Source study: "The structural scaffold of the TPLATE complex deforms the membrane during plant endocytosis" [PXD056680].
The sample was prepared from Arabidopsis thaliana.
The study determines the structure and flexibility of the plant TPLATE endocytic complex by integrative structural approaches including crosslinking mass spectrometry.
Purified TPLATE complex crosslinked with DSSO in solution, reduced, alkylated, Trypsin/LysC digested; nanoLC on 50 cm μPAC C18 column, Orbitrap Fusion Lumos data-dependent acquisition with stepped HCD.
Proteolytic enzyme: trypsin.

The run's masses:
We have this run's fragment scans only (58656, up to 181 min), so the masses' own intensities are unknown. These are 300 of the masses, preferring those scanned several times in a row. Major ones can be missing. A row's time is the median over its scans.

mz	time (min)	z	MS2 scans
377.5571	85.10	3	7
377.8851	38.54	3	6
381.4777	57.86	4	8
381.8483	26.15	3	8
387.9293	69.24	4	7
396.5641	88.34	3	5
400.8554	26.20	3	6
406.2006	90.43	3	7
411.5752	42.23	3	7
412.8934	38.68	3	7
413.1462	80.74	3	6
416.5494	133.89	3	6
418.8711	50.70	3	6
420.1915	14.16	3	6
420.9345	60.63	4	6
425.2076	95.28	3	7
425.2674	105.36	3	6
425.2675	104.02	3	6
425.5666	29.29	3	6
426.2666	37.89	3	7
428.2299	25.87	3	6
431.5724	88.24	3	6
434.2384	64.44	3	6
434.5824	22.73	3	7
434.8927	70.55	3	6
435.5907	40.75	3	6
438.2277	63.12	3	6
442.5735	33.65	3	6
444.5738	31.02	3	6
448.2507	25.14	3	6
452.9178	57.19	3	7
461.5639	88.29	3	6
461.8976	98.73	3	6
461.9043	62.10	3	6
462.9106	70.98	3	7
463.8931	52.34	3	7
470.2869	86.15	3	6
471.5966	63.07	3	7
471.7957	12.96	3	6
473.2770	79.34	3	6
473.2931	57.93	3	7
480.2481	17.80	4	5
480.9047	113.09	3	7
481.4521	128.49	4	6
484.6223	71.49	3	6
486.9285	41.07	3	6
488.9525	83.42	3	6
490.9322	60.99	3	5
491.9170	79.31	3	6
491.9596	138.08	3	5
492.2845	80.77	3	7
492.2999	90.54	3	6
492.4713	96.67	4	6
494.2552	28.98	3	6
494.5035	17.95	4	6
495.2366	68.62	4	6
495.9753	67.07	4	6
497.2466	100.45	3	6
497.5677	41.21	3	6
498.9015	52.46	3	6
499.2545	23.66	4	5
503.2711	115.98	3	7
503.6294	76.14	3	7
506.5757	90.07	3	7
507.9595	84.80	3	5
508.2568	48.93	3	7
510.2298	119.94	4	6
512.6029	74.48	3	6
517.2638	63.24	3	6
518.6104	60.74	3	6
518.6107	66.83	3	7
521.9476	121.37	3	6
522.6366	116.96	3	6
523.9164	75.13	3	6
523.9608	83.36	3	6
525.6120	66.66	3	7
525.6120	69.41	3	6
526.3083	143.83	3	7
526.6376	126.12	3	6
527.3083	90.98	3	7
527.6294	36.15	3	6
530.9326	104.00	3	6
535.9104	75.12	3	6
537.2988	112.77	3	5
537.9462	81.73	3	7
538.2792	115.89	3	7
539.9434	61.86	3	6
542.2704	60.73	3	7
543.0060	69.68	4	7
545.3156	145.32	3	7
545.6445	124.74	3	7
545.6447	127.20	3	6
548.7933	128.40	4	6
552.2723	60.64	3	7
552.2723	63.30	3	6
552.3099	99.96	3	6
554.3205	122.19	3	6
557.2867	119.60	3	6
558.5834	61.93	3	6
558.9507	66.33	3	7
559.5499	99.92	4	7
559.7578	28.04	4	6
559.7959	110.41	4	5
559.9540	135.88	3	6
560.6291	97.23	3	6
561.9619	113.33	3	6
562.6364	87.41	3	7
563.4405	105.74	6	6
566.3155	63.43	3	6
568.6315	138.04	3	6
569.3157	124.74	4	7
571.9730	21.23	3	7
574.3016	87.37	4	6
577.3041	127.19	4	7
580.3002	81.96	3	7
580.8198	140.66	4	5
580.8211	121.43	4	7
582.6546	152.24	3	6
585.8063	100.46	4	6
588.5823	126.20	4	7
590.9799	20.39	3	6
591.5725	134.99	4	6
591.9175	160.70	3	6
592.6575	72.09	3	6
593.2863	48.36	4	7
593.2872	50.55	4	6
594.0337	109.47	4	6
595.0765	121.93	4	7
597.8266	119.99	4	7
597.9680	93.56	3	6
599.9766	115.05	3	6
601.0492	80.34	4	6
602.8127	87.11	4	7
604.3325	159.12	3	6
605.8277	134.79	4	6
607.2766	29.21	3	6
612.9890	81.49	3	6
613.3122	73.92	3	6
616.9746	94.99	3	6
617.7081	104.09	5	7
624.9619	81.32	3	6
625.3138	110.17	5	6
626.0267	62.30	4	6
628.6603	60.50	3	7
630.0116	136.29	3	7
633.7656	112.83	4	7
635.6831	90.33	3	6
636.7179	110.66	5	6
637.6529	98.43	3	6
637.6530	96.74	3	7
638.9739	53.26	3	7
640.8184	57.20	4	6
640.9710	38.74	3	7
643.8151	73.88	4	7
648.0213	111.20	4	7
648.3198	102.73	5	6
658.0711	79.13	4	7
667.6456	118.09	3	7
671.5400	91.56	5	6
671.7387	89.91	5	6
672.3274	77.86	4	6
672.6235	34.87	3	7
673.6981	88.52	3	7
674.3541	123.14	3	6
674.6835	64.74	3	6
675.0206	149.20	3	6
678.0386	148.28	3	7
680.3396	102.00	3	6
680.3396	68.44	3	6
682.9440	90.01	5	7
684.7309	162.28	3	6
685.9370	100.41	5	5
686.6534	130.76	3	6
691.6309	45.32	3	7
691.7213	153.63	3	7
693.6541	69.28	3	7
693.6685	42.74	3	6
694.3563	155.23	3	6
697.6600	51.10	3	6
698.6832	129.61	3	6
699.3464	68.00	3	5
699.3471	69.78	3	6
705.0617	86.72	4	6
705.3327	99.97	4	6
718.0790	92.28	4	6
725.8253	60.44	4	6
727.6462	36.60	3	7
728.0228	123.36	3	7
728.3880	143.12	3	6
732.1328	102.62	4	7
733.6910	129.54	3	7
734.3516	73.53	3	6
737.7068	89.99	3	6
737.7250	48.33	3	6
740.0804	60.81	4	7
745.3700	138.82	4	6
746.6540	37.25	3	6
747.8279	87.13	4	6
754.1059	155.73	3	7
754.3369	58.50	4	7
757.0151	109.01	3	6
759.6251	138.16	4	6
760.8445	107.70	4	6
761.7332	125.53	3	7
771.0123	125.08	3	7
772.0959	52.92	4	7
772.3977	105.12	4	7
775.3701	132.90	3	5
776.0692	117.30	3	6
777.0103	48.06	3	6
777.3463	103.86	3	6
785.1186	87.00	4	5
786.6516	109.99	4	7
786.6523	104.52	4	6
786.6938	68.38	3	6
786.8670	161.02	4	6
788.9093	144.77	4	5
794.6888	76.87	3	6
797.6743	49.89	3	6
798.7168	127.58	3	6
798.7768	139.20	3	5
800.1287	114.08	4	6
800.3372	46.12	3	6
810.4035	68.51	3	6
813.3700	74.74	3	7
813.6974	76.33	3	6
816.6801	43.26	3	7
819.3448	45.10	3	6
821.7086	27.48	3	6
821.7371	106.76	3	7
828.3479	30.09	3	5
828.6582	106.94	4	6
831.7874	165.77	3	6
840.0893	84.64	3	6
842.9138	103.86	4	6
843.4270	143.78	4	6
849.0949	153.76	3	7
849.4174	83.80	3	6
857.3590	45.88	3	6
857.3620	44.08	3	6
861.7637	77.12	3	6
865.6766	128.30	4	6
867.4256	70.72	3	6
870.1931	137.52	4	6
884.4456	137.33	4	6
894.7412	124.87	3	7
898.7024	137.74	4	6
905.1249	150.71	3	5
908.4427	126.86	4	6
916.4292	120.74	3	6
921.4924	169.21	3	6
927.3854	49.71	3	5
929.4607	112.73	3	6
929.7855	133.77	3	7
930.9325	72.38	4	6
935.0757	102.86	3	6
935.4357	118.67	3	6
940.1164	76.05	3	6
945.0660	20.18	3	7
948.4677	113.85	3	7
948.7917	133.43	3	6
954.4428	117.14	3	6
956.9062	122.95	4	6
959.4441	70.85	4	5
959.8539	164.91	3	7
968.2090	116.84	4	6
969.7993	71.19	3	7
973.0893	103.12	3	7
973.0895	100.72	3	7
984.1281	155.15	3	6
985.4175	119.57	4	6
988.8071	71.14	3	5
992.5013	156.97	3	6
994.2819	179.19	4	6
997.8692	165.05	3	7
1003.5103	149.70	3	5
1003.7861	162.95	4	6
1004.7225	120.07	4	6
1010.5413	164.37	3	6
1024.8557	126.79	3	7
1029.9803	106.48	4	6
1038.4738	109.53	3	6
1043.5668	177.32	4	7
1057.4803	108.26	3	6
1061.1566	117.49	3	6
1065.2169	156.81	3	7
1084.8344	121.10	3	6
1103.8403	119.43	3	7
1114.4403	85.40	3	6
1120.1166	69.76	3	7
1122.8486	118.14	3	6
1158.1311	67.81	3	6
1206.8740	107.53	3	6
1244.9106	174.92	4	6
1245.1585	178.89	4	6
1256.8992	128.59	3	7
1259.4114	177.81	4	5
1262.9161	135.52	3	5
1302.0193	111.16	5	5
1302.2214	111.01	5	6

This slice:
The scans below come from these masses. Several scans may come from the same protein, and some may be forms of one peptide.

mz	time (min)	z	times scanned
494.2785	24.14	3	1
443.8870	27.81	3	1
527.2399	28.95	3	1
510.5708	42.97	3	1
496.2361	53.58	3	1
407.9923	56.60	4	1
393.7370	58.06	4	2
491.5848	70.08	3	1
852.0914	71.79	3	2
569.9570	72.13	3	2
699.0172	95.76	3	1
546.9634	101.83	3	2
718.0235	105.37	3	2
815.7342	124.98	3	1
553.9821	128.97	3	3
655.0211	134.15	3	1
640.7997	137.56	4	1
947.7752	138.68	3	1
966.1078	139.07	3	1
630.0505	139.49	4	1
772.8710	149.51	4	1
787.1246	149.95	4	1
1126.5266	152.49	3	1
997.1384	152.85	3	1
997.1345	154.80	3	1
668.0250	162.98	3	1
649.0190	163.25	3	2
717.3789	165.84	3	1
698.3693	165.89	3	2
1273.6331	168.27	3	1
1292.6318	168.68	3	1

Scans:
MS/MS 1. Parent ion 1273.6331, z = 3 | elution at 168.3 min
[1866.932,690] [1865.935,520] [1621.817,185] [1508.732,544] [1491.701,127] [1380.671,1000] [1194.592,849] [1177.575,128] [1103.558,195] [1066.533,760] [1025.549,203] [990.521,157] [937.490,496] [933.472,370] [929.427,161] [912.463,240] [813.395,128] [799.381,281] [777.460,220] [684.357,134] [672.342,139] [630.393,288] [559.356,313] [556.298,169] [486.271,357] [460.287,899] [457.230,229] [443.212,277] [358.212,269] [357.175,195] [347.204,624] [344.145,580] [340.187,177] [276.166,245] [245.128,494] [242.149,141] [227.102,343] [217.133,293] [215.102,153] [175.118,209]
Matched peaks: 175.118 is y1, 276.166 is y2, 347.204 is y3, 460.287 is y4, 559.356 is y5, 630.393 is y6, 777.460 is y7, 937.490 is y8, 1066.533 is y9, 1194.592 is y10, 1380.671 is y11, 1508.732 is y12, 1621.817 is y13, 1865.935 is y15, 933.472 is y15^2, 215.102 is b2, 344.145 is b3, 443.212 is b4, 556.298 is b5, 684.357 is b6, 799.381 is b7, 912.463 is b8, 1025.549 is b9, 1177.575 is y10-NH3, 1491.701 is y12-NH3, 217.133 is PF-CO internal, 227.102 is PE internal, 242.149 is LQ internal, 245.128 is PF internal, 340.187 is PEL internal, 357.175 is LQD internal, 358.212 is LPF internal, 457.230 is DEVL internal, 486.271 is PFLQ internal, 1866.932 is y15 M+1
First choice: VDEVLQDLLNC(+57.02)LDSPELPFLQWQEC(+57.02)FAVLATR
Estimated probability: 99%
Source protein: Acetyl-CoA carboxylase 2 (ACC2, F4I1L3)

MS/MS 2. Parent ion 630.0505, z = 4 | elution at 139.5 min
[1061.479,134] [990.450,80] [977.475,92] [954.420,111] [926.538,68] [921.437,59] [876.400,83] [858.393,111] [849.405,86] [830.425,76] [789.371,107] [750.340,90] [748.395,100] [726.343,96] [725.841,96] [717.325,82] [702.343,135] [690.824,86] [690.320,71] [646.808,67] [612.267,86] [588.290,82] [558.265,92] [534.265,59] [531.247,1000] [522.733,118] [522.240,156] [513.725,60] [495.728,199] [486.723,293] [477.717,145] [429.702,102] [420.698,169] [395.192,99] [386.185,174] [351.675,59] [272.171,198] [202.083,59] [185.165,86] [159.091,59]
Matched peaks: 588.290 is y4, 717.325 is y5, 830.425 is y6, 977.475 is y7, 646.808 is y9^2, 690.320 is y10^2, 725.841 is y11^2, 954.420 is b8, 477.717 is b8^2, 534.265 is b9^2, 159.091 is immonium W, 690.824 is y10^2 M+1, 726.343 is y11^2 M+1
First choice: MQWHQSGVIASWEFLEHFER
Estimated probability: 90%
Source protein: Acetyl-CoA carboxylase 2 (ACC2, F4I1L3)

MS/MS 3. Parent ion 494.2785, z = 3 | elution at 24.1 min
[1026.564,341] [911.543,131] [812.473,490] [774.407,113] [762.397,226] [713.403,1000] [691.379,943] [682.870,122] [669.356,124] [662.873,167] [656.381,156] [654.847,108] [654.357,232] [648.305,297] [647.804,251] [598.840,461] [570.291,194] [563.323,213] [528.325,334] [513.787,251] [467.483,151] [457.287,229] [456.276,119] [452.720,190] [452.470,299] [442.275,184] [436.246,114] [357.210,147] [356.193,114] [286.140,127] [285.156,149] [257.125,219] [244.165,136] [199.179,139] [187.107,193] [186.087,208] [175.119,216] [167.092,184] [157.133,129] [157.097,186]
Matched peaks: 244.165 is y2, 457.287 is y4, 528.325 is y5, 656.381 is y6, 713.403 is y7, 357.210 is y7^2, 812.473 is y8, 911.543 is y9, 456.276 is y9^2, 1026.564 is y10, 513.787 is y10^2, 563.323 is y11^2, 598.840 is y12^2, 662.873 is y13^2, 691.379 is y14^2, 157.097 is b2, 285.156 is b3, 356.193 is b4, 570.291 is b6, 669.356 is b7, 654.357 is y13-NH3^2, 682.870 is y14-NH3^2, 186.087 is GQ internal, 257.125 is GQA internal, 286.140 is AVD internal
First choice: VGQAVDVVGQAGRPK
Estimated probability: 99%
Source protein: 26S proteasome non-ATPase regulatory subunit 2 homolog A (RPN1A, Q9SIV2) (or a close relative)

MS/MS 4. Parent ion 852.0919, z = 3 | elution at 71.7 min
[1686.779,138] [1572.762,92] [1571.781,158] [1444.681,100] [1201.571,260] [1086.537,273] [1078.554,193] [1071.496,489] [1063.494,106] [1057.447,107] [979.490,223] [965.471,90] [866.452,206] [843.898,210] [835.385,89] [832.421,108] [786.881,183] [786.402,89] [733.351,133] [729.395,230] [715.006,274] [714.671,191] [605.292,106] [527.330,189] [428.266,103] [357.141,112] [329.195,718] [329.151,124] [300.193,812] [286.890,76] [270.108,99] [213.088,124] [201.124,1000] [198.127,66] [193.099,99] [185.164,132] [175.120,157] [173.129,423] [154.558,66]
Matched peaks: 175.120 is y1, 329.195 is y3, 428.266 is y4, 527.330 is y5, 729.395 is y7, 866.452 is y8, 1086.537 is y10, 1201.571 is y11, 1444.681 is y14, 1572.762 is y16, 786.881 is y16^2, 1686.779 is y17, 843.898 is y17^2, 965.471 is y20^2, 1071.496 is y22^2, 201.124 is b2, 300.193 is b3, 835.385 is y17-NH3^2, 173.129 is a2, 213.088 is PD internal, 270.108 is PDG internal, 357.141 is PDGS internal
First choice: TVVLPDGSVNGAGSVN(+0.98)GYHSDVVPGR
Estimated probability: 99%
Source protein: Acetyl-CoA carboxylase 2 (ACC2, F4I1L3)

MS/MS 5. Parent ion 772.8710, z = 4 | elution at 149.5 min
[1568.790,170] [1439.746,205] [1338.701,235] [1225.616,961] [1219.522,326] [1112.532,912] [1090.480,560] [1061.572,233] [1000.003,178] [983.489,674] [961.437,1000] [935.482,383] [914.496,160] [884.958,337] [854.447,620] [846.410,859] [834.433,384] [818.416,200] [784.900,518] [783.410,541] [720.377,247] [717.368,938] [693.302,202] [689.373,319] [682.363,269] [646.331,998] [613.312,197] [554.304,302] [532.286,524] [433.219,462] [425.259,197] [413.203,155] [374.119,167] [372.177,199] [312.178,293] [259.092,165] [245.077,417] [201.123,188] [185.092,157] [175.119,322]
Matched peaks: 175.119 is y1, 312.178 is y2, 425.259 is y3, 554.304 is y4, 682.363 is y5, 783.410 is y6, 854.447 is y7, 983.489 is y8, 1112.532 is y9, 1225.616 is y10, 613.312 is y10^2, 1338.701 is y11, 1439.746 is y12, 720.377 is y12^2, 1568.790 is y13, 784.900 is y13^2, 834.433 is y14^2, 884.958 is y15^2, 935.482 is y16^2, 1000.003 is y17^2, 433.219 is b3, 532.286 is b4, 646.331 is b5, 717.368 is b6, 846.410 is b7, 961.437 is b8, 1090.480 is b9, 1219.522 is b10, 689.373 is a6, 818.416 is a7, 201.123 is TV internal, 245.077 is ED internal, 259.092 is EE internal, 372.177 is LEE internal, 374.119 is EDE internal
First choice: RFEVNAEDEETTVETILEEATQEIHR
Estimated probability: 99%
Source protein: Acetyl-CoA carboxylase 2 (ACC2, F4I1L3)

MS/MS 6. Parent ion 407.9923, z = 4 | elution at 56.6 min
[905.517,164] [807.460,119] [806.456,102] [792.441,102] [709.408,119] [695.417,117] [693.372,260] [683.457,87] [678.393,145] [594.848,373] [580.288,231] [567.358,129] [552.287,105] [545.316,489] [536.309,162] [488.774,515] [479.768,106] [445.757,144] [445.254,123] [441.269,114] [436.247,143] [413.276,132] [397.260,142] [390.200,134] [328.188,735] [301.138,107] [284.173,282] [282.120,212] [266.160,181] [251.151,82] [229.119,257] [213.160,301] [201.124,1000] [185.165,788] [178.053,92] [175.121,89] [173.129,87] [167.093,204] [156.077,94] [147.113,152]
Matched peaks: 147.113 is y1, 284.173 is y2, 397.260 is y3, 567.358 is y5, 695.417 is y6, 445.254 is y7^2, 488.774 is y8^2, 545.316 is y9^2, 594.848 is y10^2, 213.160 is b2, 328.188 is b3, 441.269 is b4, 266.160 is y2-H2O, 678.393 is y6-NH3, 479.768 is y8-H2O^2, 536.309 is y9-H2O^2, 185.165 is a2, 413.276 is a4, 173.129 is LS-CO internal, 201.124 is LS internal, 229.119 is DI internal, 251.151 is IH internal, 282.120 is SH(+57.02) internal
First choice: IVDIVLSH(+57.02)QGIIHK
Estimated probability: 90%
Source protein: Acetyl-CoA carboxylase 2 (ACC2, F4I1L3)

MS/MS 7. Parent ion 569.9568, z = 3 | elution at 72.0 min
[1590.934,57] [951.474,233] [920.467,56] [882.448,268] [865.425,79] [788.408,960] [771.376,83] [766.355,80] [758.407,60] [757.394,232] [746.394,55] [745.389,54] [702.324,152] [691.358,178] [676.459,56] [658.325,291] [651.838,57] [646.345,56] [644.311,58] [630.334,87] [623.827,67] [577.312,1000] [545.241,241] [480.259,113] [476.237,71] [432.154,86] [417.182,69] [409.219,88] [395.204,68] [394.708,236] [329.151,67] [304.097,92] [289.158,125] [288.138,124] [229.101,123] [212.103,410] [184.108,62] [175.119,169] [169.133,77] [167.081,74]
Matched peaks: 175.119 is y1, 409.219 is y3, 480.259 is y4, 577.312 is y5, 289.158 is y5^2, 691.358 is y6, 788.408 is y7, 394.708 is y7^2, 951.474 is y8, 476.237 is y8^2, 646.345 is y11^2, 288.138 is b2, 417.182 is b3, 545.241 is b4, 658.325 is b5, 757.394 is b6, 920.467 is b7, 771.376 is y7-NH3, 630.334 is a5, 184.108 is PN-CO internal, 212.103 is PN internal
First choice: (+43.01)-LMEQLVYPNPAAYR
Estimated probability: 80%
Not ruled out: something else 20%
Source protein: Acetyl-CoA carboxylase 2 (ACC2, F4I1L3) (or a close relative), if the peptide is right

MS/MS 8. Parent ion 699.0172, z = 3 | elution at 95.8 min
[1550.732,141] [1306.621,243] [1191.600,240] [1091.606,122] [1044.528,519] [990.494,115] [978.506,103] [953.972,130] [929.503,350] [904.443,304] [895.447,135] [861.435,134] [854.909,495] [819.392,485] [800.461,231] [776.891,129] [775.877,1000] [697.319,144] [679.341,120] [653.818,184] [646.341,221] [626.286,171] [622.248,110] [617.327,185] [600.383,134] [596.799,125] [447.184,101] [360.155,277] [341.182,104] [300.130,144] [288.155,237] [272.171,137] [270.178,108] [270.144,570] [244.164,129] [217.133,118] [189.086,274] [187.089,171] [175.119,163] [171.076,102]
Matched peaks: 244.164 is y2, 600.383 is y5, 800.461 is y7, 929.503 is y8, 1044.528 is y9, 1191.600 is y10, 1306.621 is y11, 653.818 is y11^2, 1550.732 is y13, 775.877 is y13^2, 819.392 is y14^2, 854.909 is y15^2, 953.972 is y17^2, 189.086 is b2, 288.155 is b3, 904.443 is b9, 895.447 is y16-H2O^2, 171.076 is b2-H2O, 270.144 is b3-H2O, 270.178 is VVA internal, 360.155 is PFD internal, 447.184 is SPFD internal, 622.248 is PFDFD internal
First choice: TSVVASPFDFDEAESLRPK
Estimated probability: 99%
Source protein: Acetyl-CoA carboxylase 2 (ACC2, F4I1L3)

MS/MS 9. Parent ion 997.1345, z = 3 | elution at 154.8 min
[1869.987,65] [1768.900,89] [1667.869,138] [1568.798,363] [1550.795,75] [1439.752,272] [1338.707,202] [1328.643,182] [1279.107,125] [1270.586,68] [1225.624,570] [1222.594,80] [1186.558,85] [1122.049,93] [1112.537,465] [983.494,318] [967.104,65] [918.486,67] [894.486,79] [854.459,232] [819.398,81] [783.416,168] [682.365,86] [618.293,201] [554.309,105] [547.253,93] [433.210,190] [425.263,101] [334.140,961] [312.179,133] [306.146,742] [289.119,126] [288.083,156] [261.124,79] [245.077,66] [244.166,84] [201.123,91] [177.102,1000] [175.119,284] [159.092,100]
Against scan 5, this peptide measures about 99.07 Da lighter. Recurring here: scan 5's y6, y7, y8, y9, y10, y11, y12 and y13. Shifted by that mass: scan 5's b3 to 334.140 (b2 here), b4 to 433.210 (b3 here), b5 to 547.253 (b4 here), b6 to 618.293 (b5 here).
Matched peaks: 175.119 is y1, 312.179 is y2, 425.263 is y3, 554.309 is y4, 682.365 is y5, 783.416 is y6, 854.459 is y7, 983.494 is y8, 1112.537 is y9, 1225.624 is y10, 1338.707 is y11, 1439.752 is y12, 1568.798 is y13, 1667.869 is y14, 1768.900 is y15, 1869.987 is y16, 1122.049 is y19^2, 1186.558 is y20^2, 1279.107 is y22^2, 1328.643 is y23^2, 334.140 is b2, 433.210 is b3, 547.253 is b4, 618.293 is b5, 1550.795 is y13-H2O, 1270.586 is y22-NH3^2, 177.102 is a1, 306.146 is a2, 201.123 is TV internal, 245.077 is ED internal
First choice: (+57.02)-FEVNAEDEETTVETILEEATQEIHR
Estimated probability: 65%
Not ruled out: FE(+57.02)VNAEDEETTVETILEEATQEIHR 10%; something else 25%
The site of the modification is ambiguous.
Source protein: Acetyl-CoA carboxylase 2 (ACC2, F4I1L3), if the peptide is right

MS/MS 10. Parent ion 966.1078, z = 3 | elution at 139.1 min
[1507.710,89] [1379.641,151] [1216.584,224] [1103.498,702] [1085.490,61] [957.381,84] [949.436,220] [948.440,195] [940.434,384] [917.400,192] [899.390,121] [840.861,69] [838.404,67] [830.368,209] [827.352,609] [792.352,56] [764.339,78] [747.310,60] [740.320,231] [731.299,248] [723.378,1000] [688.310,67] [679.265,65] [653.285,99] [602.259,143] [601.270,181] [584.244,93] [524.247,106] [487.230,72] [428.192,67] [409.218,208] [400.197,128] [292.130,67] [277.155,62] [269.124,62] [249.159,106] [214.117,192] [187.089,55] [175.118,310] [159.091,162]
Matched peaks: 175.118 is y1, 409.218 is y3, 524.247 is y4, 653.285 is y5, 740.320 is y6, 827.352 is y7, 940.434 is y8, 1103.498 is y9, 1216.584 is y10, 1379.641 is y11, 1507.710 is y12, 214.117 is b2, 400.197 is b3, 487.230 is b4, 602.259 is b5, 731.299 is b6, 830.368 is b7, 917.400 is b8, 1085.490 is y9-H2O, 584.244 is b5-H2O, 899.390 is b8-H2O, 249.159 is YI-CO internal, 269.124 is PGN internal, 277.155 is YI internal, 292.130 is QY internal, 601.270 is PGNGFQ internal, 159.091 is immonium W
First choice: (+57.02)-VGWSDEVSPGNGFQYIYLSSEDYAR
Estimated probability: 75%
Not ruled out: something else 25%
Source protein: a variant or close relative of Acetyl-CoA carboxylase 2 (ACC2, F4I1L3), if the peptide is right

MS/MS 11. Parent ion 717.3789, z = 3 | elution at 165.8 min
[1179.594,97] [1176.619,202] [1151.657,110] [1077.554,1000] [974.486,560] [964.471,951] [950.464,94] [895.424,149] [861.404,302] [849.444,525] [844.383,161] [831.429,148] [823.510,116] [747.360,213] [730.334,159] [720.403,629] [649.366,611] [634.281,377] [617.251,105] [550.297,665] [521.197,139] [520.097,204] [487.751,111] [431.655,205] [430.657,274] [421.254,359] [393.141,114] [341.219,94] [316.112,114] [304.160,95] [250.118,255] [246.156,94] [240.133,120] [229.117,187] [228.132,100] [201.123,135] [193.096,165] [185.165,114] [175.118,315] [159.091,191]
Matched peaks: 175.118 is y1, 421.254 is y3, 550.297 is y4, 649.366 is y5, 720.403 is y6, 849.444 is y7, 964.471 is y8, 1077.554 is y9, 1176.619 is y10, 393.141 is b3, 521.197 is b4, 634.281 is b5, 747.360 is b6, 861.404 is b7, 974.486 is b8, 831.429 is y7-H2O, 617.251 is b5-NH3, 730.334 is b6-NH3, 844.383 is b7-NH3, 250.118 is a2, 201.123 is LD-CO internal, 228.132 is LN internal, 229.117 is LD internal, 316.112 is DEA internal, 341.219 is LLN internal
First choice: (+57.02)-GYDQLLNLVLDEAVEFVR
Estimated probability: 35%
Not ruled out: GYD(+57.02)QLLNLVLDEAVEFVR 25%; something else 40%
The site of the modification is ambiguous.
Source protein: Sm-like protein LSM7 (LSM7, Q9SI54), if the peptide is right

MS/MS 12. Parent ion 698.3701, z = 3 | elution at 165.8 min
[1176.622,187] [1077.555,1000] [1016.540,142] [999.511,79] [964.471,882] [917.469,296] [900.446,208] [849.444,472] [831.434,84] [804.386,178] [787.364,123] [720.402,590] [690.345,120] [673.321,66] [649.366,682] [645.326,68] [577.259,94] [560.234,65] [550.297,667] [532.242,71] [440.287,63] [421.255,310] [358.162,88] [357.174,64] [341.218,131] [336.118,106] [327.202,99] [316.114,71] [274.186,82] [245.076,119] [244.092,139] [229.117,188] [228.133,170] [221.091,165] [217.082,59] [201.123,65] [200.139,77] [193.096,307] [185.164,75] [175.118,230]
Matched peaks: 175.118 is y1, 274.186 is y2, 421.255 is y3, 550.297 is y4, 649.366 is y5, 720.402 is y6, 849.444 is y7, 964.471 is y8, 1077.555 is y9, 1176.622 is y10, 221.091 is b2, 336.118 is b3, 577.259 is b5, 690.345 is b6, 804.386 is b7, 917.469 is b8, 1016.540 is b9, 831.434 is y7-H2O, 560.234 is b5-NH3, 673.321 is b6-NH3, 787.364 is b7-NH3, 900.446 is b8-NH3, 999.511 is b9-NH3, 193.096 is a2, 200.139 is LN-CO internal, 201.123 is LD-CO internal, 217.082 is DE-CO internal, 228.133 is LN internal, 229.117 is LD internal, 244.092 is DQ internal, 245.076 is DE internal, 316.114 is DEA internal, 327.202 is NLV internal, 341.218 is LLN internal, 357.174 is DQL internal, 358.162 is LDE internal, 440.287 is LNLV internal
First choice: GYDQLLNLVLDEAVEFVR
Estimated probability: 99%
Source protein: Sm-like protein LSM7 (LSM7, Q9SI54)

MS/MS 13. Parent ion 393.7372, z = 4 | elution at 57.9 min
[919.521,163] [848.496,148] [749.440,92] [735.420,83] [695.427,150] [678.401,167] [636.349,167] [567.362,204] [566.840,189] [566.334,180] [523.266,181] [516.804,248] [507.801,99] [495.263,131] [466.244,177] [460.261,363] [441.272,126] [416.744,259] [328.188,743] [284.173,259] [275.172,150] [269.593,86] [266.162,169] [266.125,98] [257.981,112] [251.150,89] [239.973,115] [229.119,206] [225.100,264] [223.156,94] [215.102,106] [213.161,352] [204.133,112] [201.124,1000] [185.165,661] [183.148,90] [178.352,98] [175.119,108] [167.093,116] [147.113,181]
Compared with scan 6, this peptide measures about 57.02 Da lighter. The peaks in common include that scan's b2, b3, b4, y1, y2, y5 and y6. Moved by the same mass, divided by the ion's charge: scan 6's y7^2 to 416.744, y8^2 to 460.261, y9^2 to 516.804, y10^2 to 566.334.
Matched peaks: 147.113 is y1, 284.173 is y2, 567.362 is y5, 695.427 is y6, 416.744 is y7^2, 919.521 is y8, 460.261 is y8^2, 516.804 is y9^2, 566.334 is y10^2, 213.161 is b2, 328.188 is b3, 441.272 is b4, 266.162 is y2-H2O, 678.401 is y6-NH3, 507.801 is y9-H2O^2, 185.165 is a2, 201.124 is LS internal, 215.102 is VD internal, 223.156 is IH-CO internal, 225.100 is SH internal, 229.119 is DI internal, 251.150 is IH internal, 266.125 is HQ internal, 466.244 is LSHQ internal, 566.840 is y10^2 M+1
First choice: IVDIVLSHQGIIHK
Estimated probability: 99%
Source protein: Acetyl-CoA carboxylase 2 (ACC2, F4I1L3)

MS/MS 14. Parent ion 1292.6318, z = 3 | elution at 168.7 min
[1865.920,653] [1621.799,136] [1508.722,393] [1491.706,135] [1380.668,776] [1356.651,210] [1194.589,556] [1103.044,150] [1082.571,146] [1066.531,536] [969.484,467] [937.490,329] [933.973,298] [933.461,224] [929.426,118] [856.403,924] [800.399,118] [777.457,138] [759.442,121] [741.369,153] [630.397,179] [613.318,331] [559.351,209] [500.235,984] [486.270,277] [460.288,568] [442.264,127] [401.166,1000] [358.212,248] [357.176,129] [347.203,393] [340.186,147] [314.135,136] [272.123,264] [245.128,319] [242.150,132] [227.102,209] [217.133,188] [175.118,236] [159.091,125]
Matched peaks: 175.118 is y1, 347.203 is y3, 460.288 is y4, 559.351 is y5, 630.397 is y6, 777.457 is y7, 937.490 is y8, 1066.531 is y9, 1194.589 is y10, 1380.668 is y11, 1508.722 is y12, 1621.799 is y13, 1865.920 is y15, 933.461 is y15^2, 1103.044 is y18^2, 272.123 is b2, 401.166 is b3, 500.235 is b4, 613.318 is b5, 741.369 is b6, 856.403 is b7, 969.484 is b8, 1082.571 is b9, 1356.651 is b11, 759.442 is y7-H2O, 1491.706 is y12-NH3, 217.133 is PF-CO internal, 227.102 is PE internal, 242.150 is LQ internal, 245.128 is PF internal, 314.135 is SPE internal, 340.186 is PEL internal, 357.176 is LQD internal, 358.212 is LPF internal, 486.270 is PFLQ internal, 159.091 is immonium W
First choice: (+57.02)-VDEVLQDLLNC(+57.02)LDSPELPFLQWQEC(+57.02)FAVLATR
Estimated probability: 40%
Not ruled out: something else 60%
Source protein: Acetyl-CoA carboxylase 2 (ACC2, F4I1L3), if the peptide is right

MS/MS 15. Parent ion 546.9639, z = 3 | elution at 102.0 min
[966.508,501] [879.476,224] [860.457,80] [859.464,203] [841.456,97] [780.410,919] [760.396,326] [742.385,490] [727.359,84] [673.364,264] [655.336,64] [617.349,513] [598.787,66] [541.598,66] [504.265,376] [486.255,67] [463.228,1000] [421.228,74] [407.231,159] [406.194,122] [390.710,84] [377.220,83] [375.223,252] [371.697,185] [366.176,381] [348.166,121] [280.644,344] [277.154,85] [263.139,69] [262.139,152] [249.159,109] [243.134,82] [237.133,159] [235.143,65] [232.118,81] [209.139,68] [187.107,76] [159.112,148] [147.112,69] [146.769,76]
Matched peaks: 147.112 is y1, 262.139 is y2, 375.223 is y3, 504.265 is y4, 617.349 is y5, 780.410 is y6, 390.710 is y6^2, 879.476 is y7, 966.508 is y8, 237.133 is b2, 366.176 is b3, 463.228 is b4, 232.118 is b4^2, 280.644 is b5^2, 673.364 is b6, 760.396 is b7, 859.464 is b8, 486.255 is y4-H2O, 348.166 is b3-H2O, 742.385 is b7-H2O, 371.697 is b7-H2O^2, 841.456 is b8-H2O, 421.228 is b8-H2O^2, 209.139 is a2, 159.112 is SV-CO internal, 187.107 is SV internal, 235.143 is VY-CO internal, 243.134 is LE internal, 249.159 is YL-CO internal, 263.139 is VY internal, 277.154 is YL internal, 406.194 is YLE internal
First choice: HVEPPLSVYLELDK
Estimated probability: 99%
Source protein: Acetyl-CoA carboxylase 2 (ACC2, F4I1L3)

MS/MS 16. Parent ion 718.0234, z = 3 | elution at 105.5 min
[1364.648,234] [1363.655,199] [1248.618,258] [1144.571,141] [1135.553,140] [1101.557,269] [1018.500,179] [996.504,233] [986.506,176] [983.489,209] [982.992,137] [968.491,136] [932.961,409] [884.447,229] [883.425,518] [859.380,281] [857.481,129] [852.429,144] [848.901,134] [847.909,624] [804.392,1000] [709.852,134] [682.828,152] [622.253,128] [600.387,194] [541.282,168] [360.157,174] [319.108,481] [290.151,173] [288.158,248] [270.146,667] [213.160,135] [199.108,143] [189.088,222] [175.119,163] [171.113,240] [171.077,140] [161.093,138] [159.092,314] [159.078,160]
Against scan 8, this peptide measures about 57.02 Da heavier. The peaks in common include scan 8's b2, b3 and y5. Shifted by that mass, divided by the ion's charge: that scan's y7 to 857.481, y9 to 1101.557, y10 to 1248.618, y11 to 1363.655, y13^2 to 804.392.
Matched peaks: 600.387 is y5, 857.481 is y7, 1101.557 is y9, 1248.618 is y10, 1363.655 is y11, 804.392 is y13^2, 847.909 is y14^2, 883.425 is y15^2, 932.961 is y16^2, 189.088 is b2, 288.158 is b3, 171.077 is b2-H2O, 270.146 is b3-H2O, 161.093 is a2, 159.078 is AS internal, 171.113 is VA internal, 360.157 is PFD internal, 622.253 is PFDFD internal, 1364.648 is y11 M+1
First choice: TSVVASPFDFDEAE(+57.02)SLRPK
Estimated probability: 65%
Not ruled out: something else 35%
Source protein: Acetyl-CoA carboxylase 2 (ACC2, F4I1L3), if the peptide is right

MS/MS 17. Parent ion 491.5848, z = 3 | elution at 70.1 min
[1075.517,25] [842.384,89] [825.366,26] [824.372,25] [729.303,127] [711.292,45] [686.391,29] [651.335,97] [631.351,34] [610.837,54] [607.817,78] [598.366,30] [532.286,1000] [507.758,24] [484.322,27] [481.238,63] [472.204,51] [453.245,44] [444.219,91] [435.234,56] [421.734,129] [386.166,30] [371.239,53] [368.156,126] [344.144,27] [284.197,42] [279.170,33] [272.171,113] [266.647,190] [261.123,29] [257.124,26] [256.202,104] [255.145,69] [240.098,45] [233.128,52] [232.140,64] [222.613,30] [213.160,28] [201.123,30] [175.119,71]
Matched peaks: 175.119 is y1, 272.171 is y2, 435.234 is y3, 532.286 is y4, 266.647 is y4^2, 631.351 is y5, 386.166 is b3, 729.303 is b6, 842.384 is b7, 255.145 is y2-NH3, 240.098 is b2-H2O, 368.156 is b3-H2O, 481.238 is b4-H2O, 711.292 is b6-H2O, 824.372 is b7-H2O, 825.366 is b7-NH3, 213.160 is LV internal, 233.128 is PY-CO internal, 257.124 is QQ internal, 261.123 is PY internal, 344.144 is IDD internal, 472.204 is QIDD internal
First choice: EQQIDDLVPYPR
Estimated probability: 99%
Source protein: Acetyl-CoA carboxylase 2 (ACC2, F4I1L3)

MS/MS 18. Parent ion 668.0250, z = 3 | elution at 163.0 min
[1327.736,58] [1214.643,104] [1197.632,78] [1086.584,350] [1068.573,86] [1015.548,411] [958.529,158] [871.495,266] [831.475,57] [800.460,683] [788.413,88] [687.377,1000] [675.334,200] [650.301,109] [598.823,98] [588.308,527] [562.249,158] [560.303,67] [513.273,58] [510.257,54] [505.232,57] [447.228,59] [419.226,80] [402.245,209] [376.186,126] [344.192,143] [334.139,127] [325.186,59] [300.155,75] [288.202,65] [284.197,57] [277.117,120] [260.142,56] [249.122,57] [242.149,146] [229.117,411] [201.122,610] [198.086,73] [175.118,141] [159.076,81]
Matched peaks: 175.118 is y1, 288.202 is y2, 402.245 is y3, 588.308 is y4, 687.377 is y5, 344.192 is y5^2, 800.460 is y6, 871.495 is y7, 958.529 is y8, 1015.548 is y9, 1086.584 is y10, 1214.643 is y11, 1327.736 is y12, 229.117 is b2, 376.186 is b3, 505.232 is b4, 562.249 is b5, 675.334 is b6, 788.413 is b7, 1068.573 is y10-H2O, 1197.632 is y11-NH3, 598.823 is y11-H2O^2, 201.122 is a2, 159.076 is SA internal, 242.149 is LQ internal, 249.122 is FE-CO internal, 277.117 is FE internal, 284.197 is GIL internal, 300.155 is EGI internal, 334.139 is FEG internal
First choice: DLFEGILQAGSAIVE(+57.02)NLR
Estimated probability: 90%
Source protein: Acetyl-CoA carboxylase 2 (ACC2, F4I1L3)

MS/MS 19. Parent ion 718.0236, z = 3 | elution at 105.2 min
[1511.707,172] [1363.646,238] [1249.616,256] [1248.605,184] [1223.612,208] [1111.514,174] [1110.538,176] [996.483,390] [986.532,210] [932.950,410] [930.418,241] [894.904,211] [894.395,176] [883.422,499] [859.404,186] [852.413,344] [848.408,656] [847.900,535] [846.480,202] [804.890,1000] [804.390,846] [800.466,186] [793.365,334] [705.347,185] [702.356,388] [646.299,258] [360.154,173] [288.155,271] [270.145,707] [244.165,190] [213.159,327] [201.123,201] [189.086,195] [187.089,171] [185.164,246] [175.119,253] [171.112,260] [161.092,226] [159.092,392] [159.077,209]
Against scan 8, this peptide measures about 57.02 Da heavier. The peaks in common include that scan's b2, b3, y2 and y7. Shifted by that mass, divided by the ion's charge: scan 8's y8 to 986.532, y10 to 1248.605, y11 to 1363.646, y13^2 to 804.390, y14^2 to 847.900.
Matched peaks: 244.165 is y2, 800.466 is y7, 986.532 is y8, 1248.605 is y10, 1363.646 is y11, 804.390 is y13^2, 847.900 is y14^2, 883.422 is y15^2, 932.950 is y16^2, 189.086 is b2, 288.155 is b3, 270.145 is b3-H2O, 161.092 is a2, 360.154 is PFD internal, 804.890 is y13^2 M+1, 848.408 is y14^2 M+1, 1249.616 is y10 M+1
First choice: TSVVASPFDFDE(+57.02)AESLRPK
Estimated probability: 80%
Not ruled out: TSVVASPFDFDEAE(+57.02)SLRPK 5%; something else 15%
The site of the modification is ambiguous.
Source protein: Acetyl-CoA carboxylase 2 (ACC2, F4I1L3)

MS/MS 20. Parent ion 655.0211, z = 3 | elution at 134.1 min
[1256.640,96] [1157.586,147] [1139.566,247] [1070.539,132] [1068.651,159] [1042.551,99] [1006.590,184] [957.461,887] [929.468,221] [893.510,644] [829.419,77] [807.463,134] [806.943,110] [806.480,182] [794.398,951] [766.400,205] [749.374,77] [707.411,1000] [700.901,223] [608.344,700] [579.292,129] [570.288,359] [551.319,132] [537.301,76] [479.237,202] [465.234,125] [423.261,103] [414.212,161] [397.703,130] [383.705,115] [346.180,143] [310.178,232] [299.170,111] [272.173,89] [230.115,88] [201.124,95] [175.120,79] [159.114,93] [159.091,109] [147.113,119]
Matched peaks: 147.113 is y1, 310.178 is y2, 423.261 is y3, 551.319 is y5, 608.344 is y6, 707.411 is y7, 806.480 is y8, 893.510 is y9, 1006.590 is y10, 414.212 is b3, 794.398 is b6, 397.703 is b6^2, 957.461 is b7, 479.237 is b7^2, 1070.539 is b8, 1157.586 is b9, 579.292 is b9^2, 1256.640 is b10, 1139.566 is b9-H2O, 570.288 is b9-H2O^2, 230.115 is a2, 766.400 is a6, 929.468 is a7, 1042.551 is a8, 201.124 is LS internal, 299.170 is GGAL internal, 159.091 is immonium W
First choice: (+57.02)-AERPPWYLSVVGGALYK
Estimated probability: 45%
Not ruled out: AE(+57.02)RPPWYLSVVGGALYK 25%; something else 30%
The site of the modification is ambiguous.
Source protein: Acetyl-CoA carboxylase 2 (ACC2, F4I1L3) (or a close relative), if the peptide is right

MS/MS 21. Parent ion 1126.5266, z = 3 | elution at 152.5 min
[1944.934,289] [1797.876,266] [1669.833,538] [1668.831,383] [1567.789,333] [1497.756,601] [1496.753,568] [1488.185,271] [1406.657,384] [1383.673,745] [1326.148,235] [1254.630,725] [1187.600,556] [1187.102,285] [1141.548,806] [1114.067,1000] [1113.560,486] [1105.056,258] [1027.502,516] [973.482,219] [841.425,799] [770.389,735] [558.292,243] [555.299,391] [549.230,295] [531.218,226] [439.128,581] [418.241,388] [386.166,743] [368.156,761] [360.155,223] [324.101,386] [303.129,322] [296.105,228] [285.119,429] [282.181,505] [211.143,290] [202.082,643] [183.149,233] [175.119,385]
Matched peaks: 175.119 is y1, 418.241 is y4, 555.299 is y5, 770.389 is y7, 841.425 is y8, 1027.502 is y9, 1141.548 is y10, 1254.630 is y11, 1383.673 is y12, 1496.753 is y13, 1567.789 is y14, 1668.831 is y15, 1797.876 is y16, 1944.934 is y17, 1113.560 is y20^2, 1187.102 is y21^2, 1326.148 is y23^2, 202.082 is b2, 303.129 is b3, 1105.056 is y20-NH3^2, 285.119 is b3-H2O, 386.166 is b4-H2O, 549.230 is b5-H2O, 183.149 is PL-CO internal, 211.143 is PL internal, 282.181 is PLA internal, 296.105 is YC(+57.02)-CO internal, 324.101 is YC(+57.02) internal, 360.155 is DFP internal, 439.128 is C(+57.02)YD internal, 558.292 is PLAFE internal, 1114.067 is y20^2 M+1, 1187.600 is y21^2 M+1, 1497.756 is y13 M+1, 1669.833 is y15 M+1
First choice: SNTTYC(+57.02)YDFPLAFETALELNWASQHSGVR
Estimated probability: 99%
Source protein: Acetyl-CoA carboxylase 2 (ACC2, F4I1L3)

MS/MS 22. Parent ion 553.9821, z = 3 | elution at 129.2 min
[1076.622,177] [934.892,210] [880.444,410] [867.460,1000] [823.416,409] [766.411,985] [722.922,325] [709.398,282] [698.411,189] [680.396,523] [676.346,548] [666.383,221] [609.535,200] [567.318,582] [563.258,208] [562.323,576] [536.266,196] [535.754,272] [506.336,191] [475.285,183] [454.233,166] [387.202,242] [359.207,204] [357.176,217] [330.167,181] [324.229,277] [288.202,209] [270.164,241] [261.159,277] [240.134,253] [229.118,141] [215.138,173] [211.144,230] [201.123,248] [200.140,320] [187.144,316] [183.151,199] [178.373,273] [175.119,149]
Matched peaks: 261.159 is y2, 475.285 is y4, 562.323 is y5, 709.398 is y6, 766.411 is y7, 867.460 is y8, 229.118 is b2, 357.176 is b3, 454.233 is b4, 567.318 is b5, 680.396 is b6, 201.123 is a2, 183.151 is PI-CO internal, 187.144 is LT-CO internal, 211.144 is PI internal, 215.138 is LT internal, 324.229 is PII internal
First choice: LDQPIILTGFSTLNK
Estimated probability: 99%
Source protein: Acetyl-CoA carboxylase 2 (ACC2, F4I1L3) (or a close relative)

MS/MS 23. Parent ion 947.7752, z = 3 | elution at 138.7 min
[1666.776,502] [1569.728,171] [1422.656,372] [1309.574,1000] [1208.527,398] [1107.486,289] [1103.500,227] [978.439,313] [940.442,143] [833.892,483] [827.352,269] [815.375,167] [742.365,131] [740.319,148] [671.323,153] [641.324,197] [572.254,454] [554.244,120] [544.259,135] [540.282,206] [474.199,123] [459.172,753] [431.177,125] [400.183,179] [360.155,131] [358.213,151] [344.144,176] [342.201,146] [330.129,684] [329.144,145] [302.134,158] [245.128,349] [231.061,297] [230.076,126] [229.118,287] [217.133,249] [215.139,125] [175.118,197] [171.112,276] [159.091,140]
Matched peaks: 175.118 is y1, 740.319 is y6, 827.352 is y7, 940.442 is y8, 1103.500 is y9, 159.091 is immonium W
First choice: VGWSDEVSPGNGFQYIYLSSEDYAR at M+2
Estimated probability: 50%
Not ruled out: VGWSDEVSPGN(+0.98)GFQYIYLSSEDYAR at M+1 5%; something else 45%
A deamidated peptide is hard to tell from a heavier isotope of the unmodified one.
Source protein: a variant or close relative of Acetyl-CoA carboxylase 2 (ACC2, F4I1L3), if the peptide is right

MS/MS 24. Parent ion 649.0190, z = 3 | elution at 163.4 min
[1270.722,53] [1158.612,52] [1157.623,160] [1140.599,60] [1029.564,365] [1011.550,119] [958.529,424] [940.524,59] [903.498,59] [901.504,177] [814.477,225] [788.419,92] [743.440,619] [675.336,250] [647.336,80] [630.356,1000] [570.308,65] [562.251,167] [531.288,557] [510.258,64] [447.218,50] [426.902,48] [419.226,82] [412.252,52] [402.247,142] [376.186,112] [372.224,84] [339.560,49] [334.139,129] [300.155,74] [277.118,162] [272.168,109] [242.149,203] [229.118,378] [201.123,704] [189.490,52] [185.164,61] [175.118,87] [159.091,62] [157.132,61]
Relative to scan 18, the neutral mass is about 57.02 Da lighter. Recurring here: that scan's b2, b3, b5, b6, b7, y1 and y3. Moved by the same mass: scan 18's y4 to 531.288, y5 to 630.356, y6 to 743.440, y7 to 814.477, y8 to 901.504.
Matched peaks: 175.118 is y1, 402.247 is y3, 531.288 is y4, 630.356 is y5, 743.440 is y6, 372.224 is y6^2, 814.477 is y7, 901.504 is y8, 958.529 is y9, 1029.564 is y10, 1157.623 is y11, 1270.722 is y12, 229.118 is b2, 376.186 is b3, 562.251 is b5, 675.336 is b6, 788.419 is b7, 940.524 is y9-H2O, 1011.550 is y10-H2O, 1140.599 is y11-NH3, 570.308 is y11-H2O^2, 201.123 is a2, 647.336 is a6, 242.149 is LQ internal, 277.118 is FE internal, 300.155 is EGI internal, 334.139 is FEG internal, 412.252 is GILQ internal
First choice: DLFEGILQAGSAIVENLR
Estimated probability: 99%
Source protein: Acetyl-CoA carboxylase 2 (ACC2, F4I1L3)

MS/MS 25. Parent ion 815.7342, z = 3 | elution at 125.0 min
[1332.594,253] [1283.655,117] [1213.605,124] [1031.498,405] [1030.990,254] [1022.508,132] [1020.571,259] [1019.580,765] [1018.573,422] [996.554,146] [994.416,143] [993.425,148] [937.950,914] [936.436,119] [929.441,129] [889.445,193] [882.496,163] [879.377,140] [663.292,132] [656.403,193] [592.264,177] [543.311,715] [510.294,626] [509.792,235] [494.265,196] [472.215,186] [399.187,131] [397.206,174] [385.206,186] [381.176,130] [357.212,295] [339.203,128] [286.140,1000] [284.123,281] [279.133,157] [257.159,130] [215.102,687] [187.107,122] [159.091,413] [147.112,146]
Matched peaks: 147.112 is y1, 543.311 is y5, 656.403 is y6, 882.496 is y8, 1283.655 is y12, 937.950 is y17^2, 1030.990 is y18^2, 215.102 is b2, 286.140 is b3, 385.206 is b4, 929.441 is y17-NH3^2, 187.107 is a2, 357.212 is a4, 284.123 is PDA internal, 397.206 is LPDA internal, 472.215 is DAVW internal, 592.264 is PGWGH(+57.02) internal, 159.091 is immonium W, 1031.498 is y18^2 M+1
First choice: VDAVWPGWGH(+57.02)ASENPELPDALK
Estimated probability: 65%
Not ruled out: something else 35%
Source protein: Acetyl-CoA carboxylase 2 (ACC2, F4I1L3), if the peptide is right

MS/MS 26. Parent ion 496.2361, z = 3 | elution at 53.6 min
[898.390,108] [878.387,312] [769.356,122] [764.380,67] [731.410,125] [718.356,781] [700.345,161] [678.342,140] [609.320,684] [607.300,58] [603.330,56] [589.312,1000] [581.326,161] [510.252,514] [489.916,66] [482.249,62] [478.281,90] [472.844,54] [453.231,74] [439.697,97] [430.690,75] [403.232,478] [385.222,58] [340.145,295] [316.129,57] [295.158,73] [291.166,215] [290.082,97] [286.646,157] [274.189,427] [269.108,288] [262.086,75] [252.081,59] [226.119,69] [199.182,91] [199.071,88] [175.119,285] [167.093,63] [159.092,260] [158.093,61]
Matched peaks: 175.119 is y1, 274.189 is y2, 403.232 is y3, 589.312 is y4, 295.158 is y4^2, 718.356 is y5, 878.387 is y6, 439.697 is y6^2, 269.108 is b2, 340.145 is b3, 453.231 is b4, 510.252 is b5, 609.320 is b6, 769.356 is b7, 898.390 is b8, 158.093 is y1-NH3, 385.222 is y3-H2O, 286.646 is y4-NH3^2, 700.345 is y5-H2O, 430.690 is y6-H2O^2, 581.326 is a6, 262.086 is C(+57.02)E-CO internal, 290.082 is C(+57.02)E internal, 316.129 is EW internal, 159.092 is immonium W
First choice: MHALGVC(+57.02)EWEVR
Estimated probability: 99%
Source protein: Acetyl-CoA carboxylase 2 (ACC2, F4I1L3)

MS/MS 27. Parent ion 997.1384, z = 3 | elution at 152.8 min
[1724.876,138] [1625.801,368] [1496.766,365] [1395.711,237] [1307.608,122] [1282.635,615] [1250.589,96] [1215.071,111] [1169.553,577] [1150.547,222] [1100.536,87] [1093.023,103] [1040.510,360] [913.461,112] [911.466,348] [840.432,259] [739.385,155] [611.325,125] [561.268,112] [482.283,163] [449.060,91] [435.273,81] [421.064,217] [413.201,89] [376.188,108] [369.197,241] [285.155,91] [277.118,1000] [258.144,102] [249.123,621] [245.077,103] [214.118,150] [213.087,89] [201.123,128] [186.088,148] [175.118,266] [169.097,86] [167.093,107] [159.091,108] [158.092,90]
Matched peaks: 175.118 is y1, 369.197 is y2, 482.283 is y3, 611.325 is y4, 739.385 is y5, 840.432 is y6, 911.466 is y7, 1040.510 is y8, 1169.553 is y9, 1282.635 is y10, 1395.711 is y11, 1496.766 is y12, 1625.801 is y13, 1724.876 is y14, 913.461 is y15^2, 1093.023 is y18^2, 1150.547 is y19^2, 1215.071 is y20^2, 1250.589 is y21^2, 1307.608 is y22^2, 277.118 is b2, 376.188 is b3, 561.268 is b5, 158.092 is y1-NH3, 249.123 is a2, 186.088 is NA internal, 201.123 is TV internal, 214.118 is VN internal, 245.077 is ED internal, 285.155 is VNA internal
First choice: FEVNAEDEETTVETILEEATQEIH(+57.02)R
Estimated probability: 90%
Source protein: Acetyl-CoA carboxylase 2 (ACC2, F4I1L3)

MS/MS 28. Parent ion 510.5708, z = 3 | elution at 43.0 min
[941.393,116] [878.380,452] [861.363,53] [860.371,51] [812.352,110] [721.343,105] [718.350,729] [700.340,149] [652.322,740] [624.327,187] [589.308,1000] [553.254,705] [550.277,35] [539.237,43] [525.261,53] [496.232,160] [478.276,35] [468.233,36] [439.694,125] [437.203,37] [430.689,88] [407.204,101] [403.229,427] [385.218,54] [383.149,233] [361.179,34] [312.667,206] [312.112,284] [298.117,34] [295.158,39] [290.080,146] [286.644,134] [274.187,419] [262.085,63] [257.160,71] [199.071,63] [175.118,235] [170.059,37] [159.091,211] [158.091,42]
Against scan 26, this peptide measures about 43.00 Da heavier. Recurring here: that scan's y1, y2, y3, y4, y4^2, y5, y6 and y6^2. Shifted by that mass: scan 26's b2 to 312.112, b3 to 383.149, b4 to 496.232, b5 to 553.254, b6 to 652.322.
Matched peaks: 175.118 is y1, 274.187 is y2, 403.229 is y3, 589.308 is y4, 295.158 is y4^2, 718.350 is y5, 878.380 is y6, 439.694 is y6^2, 312.112 is b2, 383.149 is b3, 496.232 is b4, 553.254 is b5, 652.322 is b6, 812.352 is b7, 941.393 is b8, 158.091 is y1-NH3, 257.160 is y2-NH3, 385.218 is y3-H2O, 286.644 is y4-NH3^2, 700.340 is y5-H2O, 860.371 is y6-H2O, 430.689 is y6-H2O^2, 525.261 is a5, 624.327 is a6, 262.085 is C(+57.02)E-CO internal, 290.080 is C(+57.02)E internal, 159.091 is immonium W
First choice: (+43.01)-MHALGVC(+57.02)EWEVR
Estimated probability: 85%
Not ruled out: something else 15%
Source protein: Acetyl-CoA carboxylase 2 (ACC2, F4I1L3)

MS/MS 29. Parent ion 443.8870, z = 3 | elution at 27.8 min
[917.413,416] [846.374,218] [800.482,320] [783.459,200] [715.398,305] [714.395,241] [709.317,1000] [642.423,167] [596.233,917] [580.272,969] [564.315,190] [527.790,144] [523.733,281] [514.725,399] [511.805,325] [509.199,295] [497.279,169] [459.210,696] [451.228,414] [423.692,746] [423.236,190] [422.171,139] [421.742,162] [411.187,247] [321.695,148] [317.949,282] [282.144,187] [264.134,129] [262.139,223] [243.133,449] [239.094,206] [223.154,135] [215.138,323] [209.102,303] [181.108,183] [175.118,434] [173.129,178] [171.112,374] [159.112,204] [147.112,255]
Matched peaks: 147.112 is y1, 262.139 is y2, 422.171 is y3, 509.199 is y4, 596.233 is y5, 709.317 is y6, 846.374 is y7, 423.692 is y7^2, 917.413 is y8, 459.210 is y8^2, 523.733 is y9^2, 580.272 is y10^2, 171.112 is b2, 514.725 is y9-H2O^2, 181.108 is AH-CO internal, 209.102 is AH internal, 215.138 is LE-CO internal, 243.133 is LE internal, 451.228 is LEAH internal
First choice: GILEAHLSSC(+57.02)DK
Estimated probability: 99%
Source protein: a variant or close relative of Acetyl-CoA carboxylase 2 (ACC2, F4I1L3)

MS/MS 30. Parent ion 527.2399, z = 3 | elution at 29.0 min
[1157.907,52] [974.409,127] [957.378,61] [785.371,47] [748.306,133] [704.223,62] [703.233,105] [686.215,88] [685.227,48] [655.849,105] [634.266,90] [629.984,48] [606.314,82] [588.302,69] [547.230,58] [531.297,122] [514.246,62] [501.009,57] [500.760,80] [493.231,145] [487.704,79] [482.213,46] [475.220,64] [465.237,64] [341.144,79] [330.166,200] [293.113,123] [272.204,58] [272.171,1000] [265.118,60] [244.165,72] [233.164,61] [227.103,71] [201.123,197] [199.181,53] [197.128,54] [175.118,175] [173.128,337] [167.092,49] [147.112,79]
Matched peaks: 175.118 is y1, 272.171 is y2, 547.230 is y4, 634.266 is y5, 748.306 is y6, 974.409 is y8, 487.704 is y8^2, 201.123 is b2, 330.166 is b3, 493.231 is b4, 606.314 is b5, 957.378 is y8-NH3, 475.220 is b4-H2O, 588.302 is b5-H2O, 173.128 is a2, 465.237 is a4, 227.103 is PE internal, 265.118 is EY-CO internal, 293.113 is EY internal, 341.144 is PEN internal, 703.233 is PENSC(+57.02)D internal
First choice: TVEYIPENSC(+57.02)DPR
Estimated probability: 99%
Source protein: Acetyl-CoA carboxylase 2 (ACC2, F4I1L3)

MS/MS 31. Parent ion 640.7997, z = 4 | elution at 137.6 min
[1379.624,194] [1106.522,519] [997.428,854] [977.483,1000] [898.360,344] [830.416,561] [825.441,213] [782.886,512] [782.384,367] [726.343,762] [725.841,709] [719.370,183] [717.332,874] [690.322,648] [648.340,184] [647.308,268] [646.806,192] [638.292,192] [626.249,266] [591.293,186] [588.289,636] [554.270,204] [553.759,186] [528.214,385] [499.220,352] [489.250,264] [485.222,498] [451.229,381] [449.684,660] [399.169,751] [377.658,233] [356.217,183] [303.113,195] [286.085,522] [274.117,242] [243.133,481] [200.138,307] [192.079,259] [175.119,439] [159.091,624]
Against scan 2, this peptide measures about 43.00 Da heavier. Recurring here: that scan's y4, y5, y6, y7, y9^2, y10^2 and y11^2. Shifted by that mass, divided by the ion's charge: that scan's b8 to 997.428, b8^2 to 499.220.
Matched peaks: 175.119 is y1, 451.229 is y3, 588.289 is y4, 717.332 is y5, 830.416 is y6, 977.483 is y7, 489.250 is y7^2, 1106.522 is y8, 553.759 is y8^2, 646.806 is y9^2, 1379.624 is y10, 690.322 is y10^2, 725.841 is y11^2, 782.384 is y12^2, 303.113 is b2, 626.249 is b4, 377.658 is b5^2, 898.360 is b7, 449.684 is b7^2, 997.428 is b8, 499.220 is b8^2, 638.292 is y9-NH3^2, 286.085 is b2-NH3, 243.133 is LE internal, 274.117 is SW internal, 159.091 is immonium W, 647.308 is y9^2 M+1, 726.343 is y11^2 M+1, 782.886 is y12^2 M+1
First choice: (+43.01)-MQWHQSGVIASWEFLEHFER
Estimated probability: 60%
Not ruled out: something else 40%
Source protein: Acetyl-CoA carboxylase 2 (ACC2, F4I1L3), if the peptide is right

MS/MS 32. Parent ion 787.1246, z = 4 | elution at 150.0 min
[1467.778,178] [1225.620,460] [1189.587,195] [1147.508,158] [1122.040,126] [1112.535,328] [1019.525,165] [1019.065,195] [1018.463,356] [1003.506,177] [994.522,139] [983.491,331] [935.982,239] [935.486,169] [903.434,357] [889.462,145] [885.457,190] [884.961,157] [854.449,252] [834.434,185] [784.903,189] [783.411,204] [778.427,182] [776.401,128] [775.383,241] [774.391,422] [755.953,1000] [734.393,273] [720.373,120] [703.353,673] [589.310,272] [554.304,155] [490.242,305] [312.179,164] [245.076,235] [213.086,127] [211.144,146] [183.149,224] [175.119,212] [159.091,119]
Matched peaks: 175.119 is y1, 312.179 is y2, 554.304 is y4, 783.411 is y6, 854.449 is y7, 983.491 is y8, 1112.535 is y9, 1225.620 is y10, 720.373 is y12^2, 784.903 is y13^2, 834.434 is y14^2, 884.961 is y15^2, 935.486 is y16^2, 1122.040 is y19^2, 490.242 is b3, 589.310 is b4, 703.353 is b5, 774.391 is b6, 903.434 is b7, 1018.463 is b8, 1147.508 is b9, 245.076 is ED internal, 885.457 is y15^2 M+1, 935.982 is y16^2 M+1
First choice: (+57.02)-RFEVNAEDEETTVETILEEATQEIHR
Estimated probability: 25%
Not ruled out: RFE(+57.02)VNAEDEETTVETILEEATQEIHR 15%; something else 60%
The site of the modification is ambiguous.
Source protein: Acetyl-CoA carboxylase 2 (ACC2, F4I1L3), if the peptide is right

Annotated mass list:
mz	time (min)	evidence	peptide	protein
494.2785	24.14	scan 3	VGQAVDVVGQAGRPK	RPN1A (or a close relative)
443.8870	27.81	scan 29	GILEAHLSSC(+57.02)DK	a variant or close relative of ACC2
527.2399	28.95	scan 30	TVEYIPENSC(+57.02)DPR	ACC2
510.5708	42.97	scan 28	(+43.01)-MHALGVC(+57.02)EWEVR	ACC2
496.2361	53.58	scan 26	MHALGVC(+57.02)EWEVR	ACC2
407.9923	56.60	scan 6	IVDIVLSH(+57.02)QGIIHK	ACC2
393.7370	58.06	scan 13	IVDIVLSHQGIIHK	ACC2
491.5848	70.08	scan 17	EQQIDDLVPYPR	ACC2
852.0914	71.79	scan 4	TVVLPDGSVNGAGSVN(+0.98)GYHSDVVPGR	ACC2
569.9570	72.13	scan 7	(+43.01)-LMEQLVYPNPAAYR (uncertain)	ACC2 (or a close relative), if the peptide is right
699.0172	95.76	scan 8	TSVVASPFDFDEAESLRPK	ACC2
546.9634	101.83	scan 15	HVEPPLSVYLELDK	ACC2
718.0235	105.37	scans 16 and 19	TSVVASPFDFDE(+57.02)AESLRPK (site uncertain)	ACC2
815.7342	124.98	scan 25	VDAVWPGWGH(+57.02)ASENPELPDALK (uncertain)	ACC2, if the peptide is right
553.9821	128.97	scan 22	LDQPIILTGFSTLNK	ACC2 (or a close relative)
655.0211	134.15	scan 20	(+57.02)-AERPPWYLSVVGGALYK (only a guess)	ACC2 (or a close relative), if the peptide is right
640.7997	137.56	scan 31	(+43.01)-MQWHQSGVIASWEFLEHFER (uncertain)	ACC2, if the peptide is right
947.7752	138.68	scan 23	VGWSDEVSPGNGFQYIYLSSEDYAR at M+2 (uncertain)	a variant or close relative of ACC2, if the peptide is right
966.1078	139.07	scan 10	(+57.02)-VGWSDEVSPGNGFQYIYLSSEDYAR (uncertain)	a variant or close relative of ACC2, if the peptide is right
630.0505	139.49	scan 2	MQWHQSGVIASWEFLEHFER	ACC2
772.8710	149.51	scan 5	RFEVNAEDEETTVETILEEATQEIHR	ACC2
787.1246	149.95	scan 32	(+57.02)-RFEVNAEDEETTVETILEEATQEIHR (only a guess)	ACC2, if the peptide is right
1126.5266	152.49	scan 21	SNTTYC(+57.02)YDFPLAFETALELNWASQHSGVR	ACC2
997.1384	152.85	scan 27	FEVNAEDEETTVETILEEATQEIH(+57.02)R	ACC2
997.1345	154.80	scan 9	(+57.02)-FEVNAEDEETTVETILEEATQEIHR (uncertain)	ACC2, if the peptide is right
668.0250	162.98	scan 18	DLFEGILQAGSAIVE(+57.02)NLR	ACC2
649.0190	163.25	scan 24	DLFEGILQAGSAIVENLR	ACC2
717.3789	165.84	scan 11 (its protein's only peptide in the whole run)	(+57.02)-GYDQLLNLVLDEAVEFVR (only a guess)	LSM7, if the peptide is right (rests on one peptide)
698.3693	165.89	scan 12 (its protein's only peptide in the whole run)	GYDQLLNLVLDEAVEFVR	LSM7 (rests on one peptide)
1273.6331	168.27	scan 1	VDEVLQDLLNC(+57.02)LDSPELPFLQWQEC(+57.02)FAVLATR	ACC2
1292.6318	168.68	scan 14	(+57.02)-VDEVLQDLLNC(+57.02)LDSPELPFLQWQEC(+57.02)FAVLATR (only a guess)	ACC2, if the peptide is right

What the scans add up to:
- Scans 1, 2, 4, 5, 6, 8, 13, 15, 17, 18, 19, 21, 22, 24, 26, 27, 28, 29 and 30: 15 peptides of Acetyl-CoA carboxylase 2 (ACC2, F4I1L3) or of its close relatives. Scans 7, 9, 10, 14, 16, 20, 23, 25, 31 and 32 may belong here too.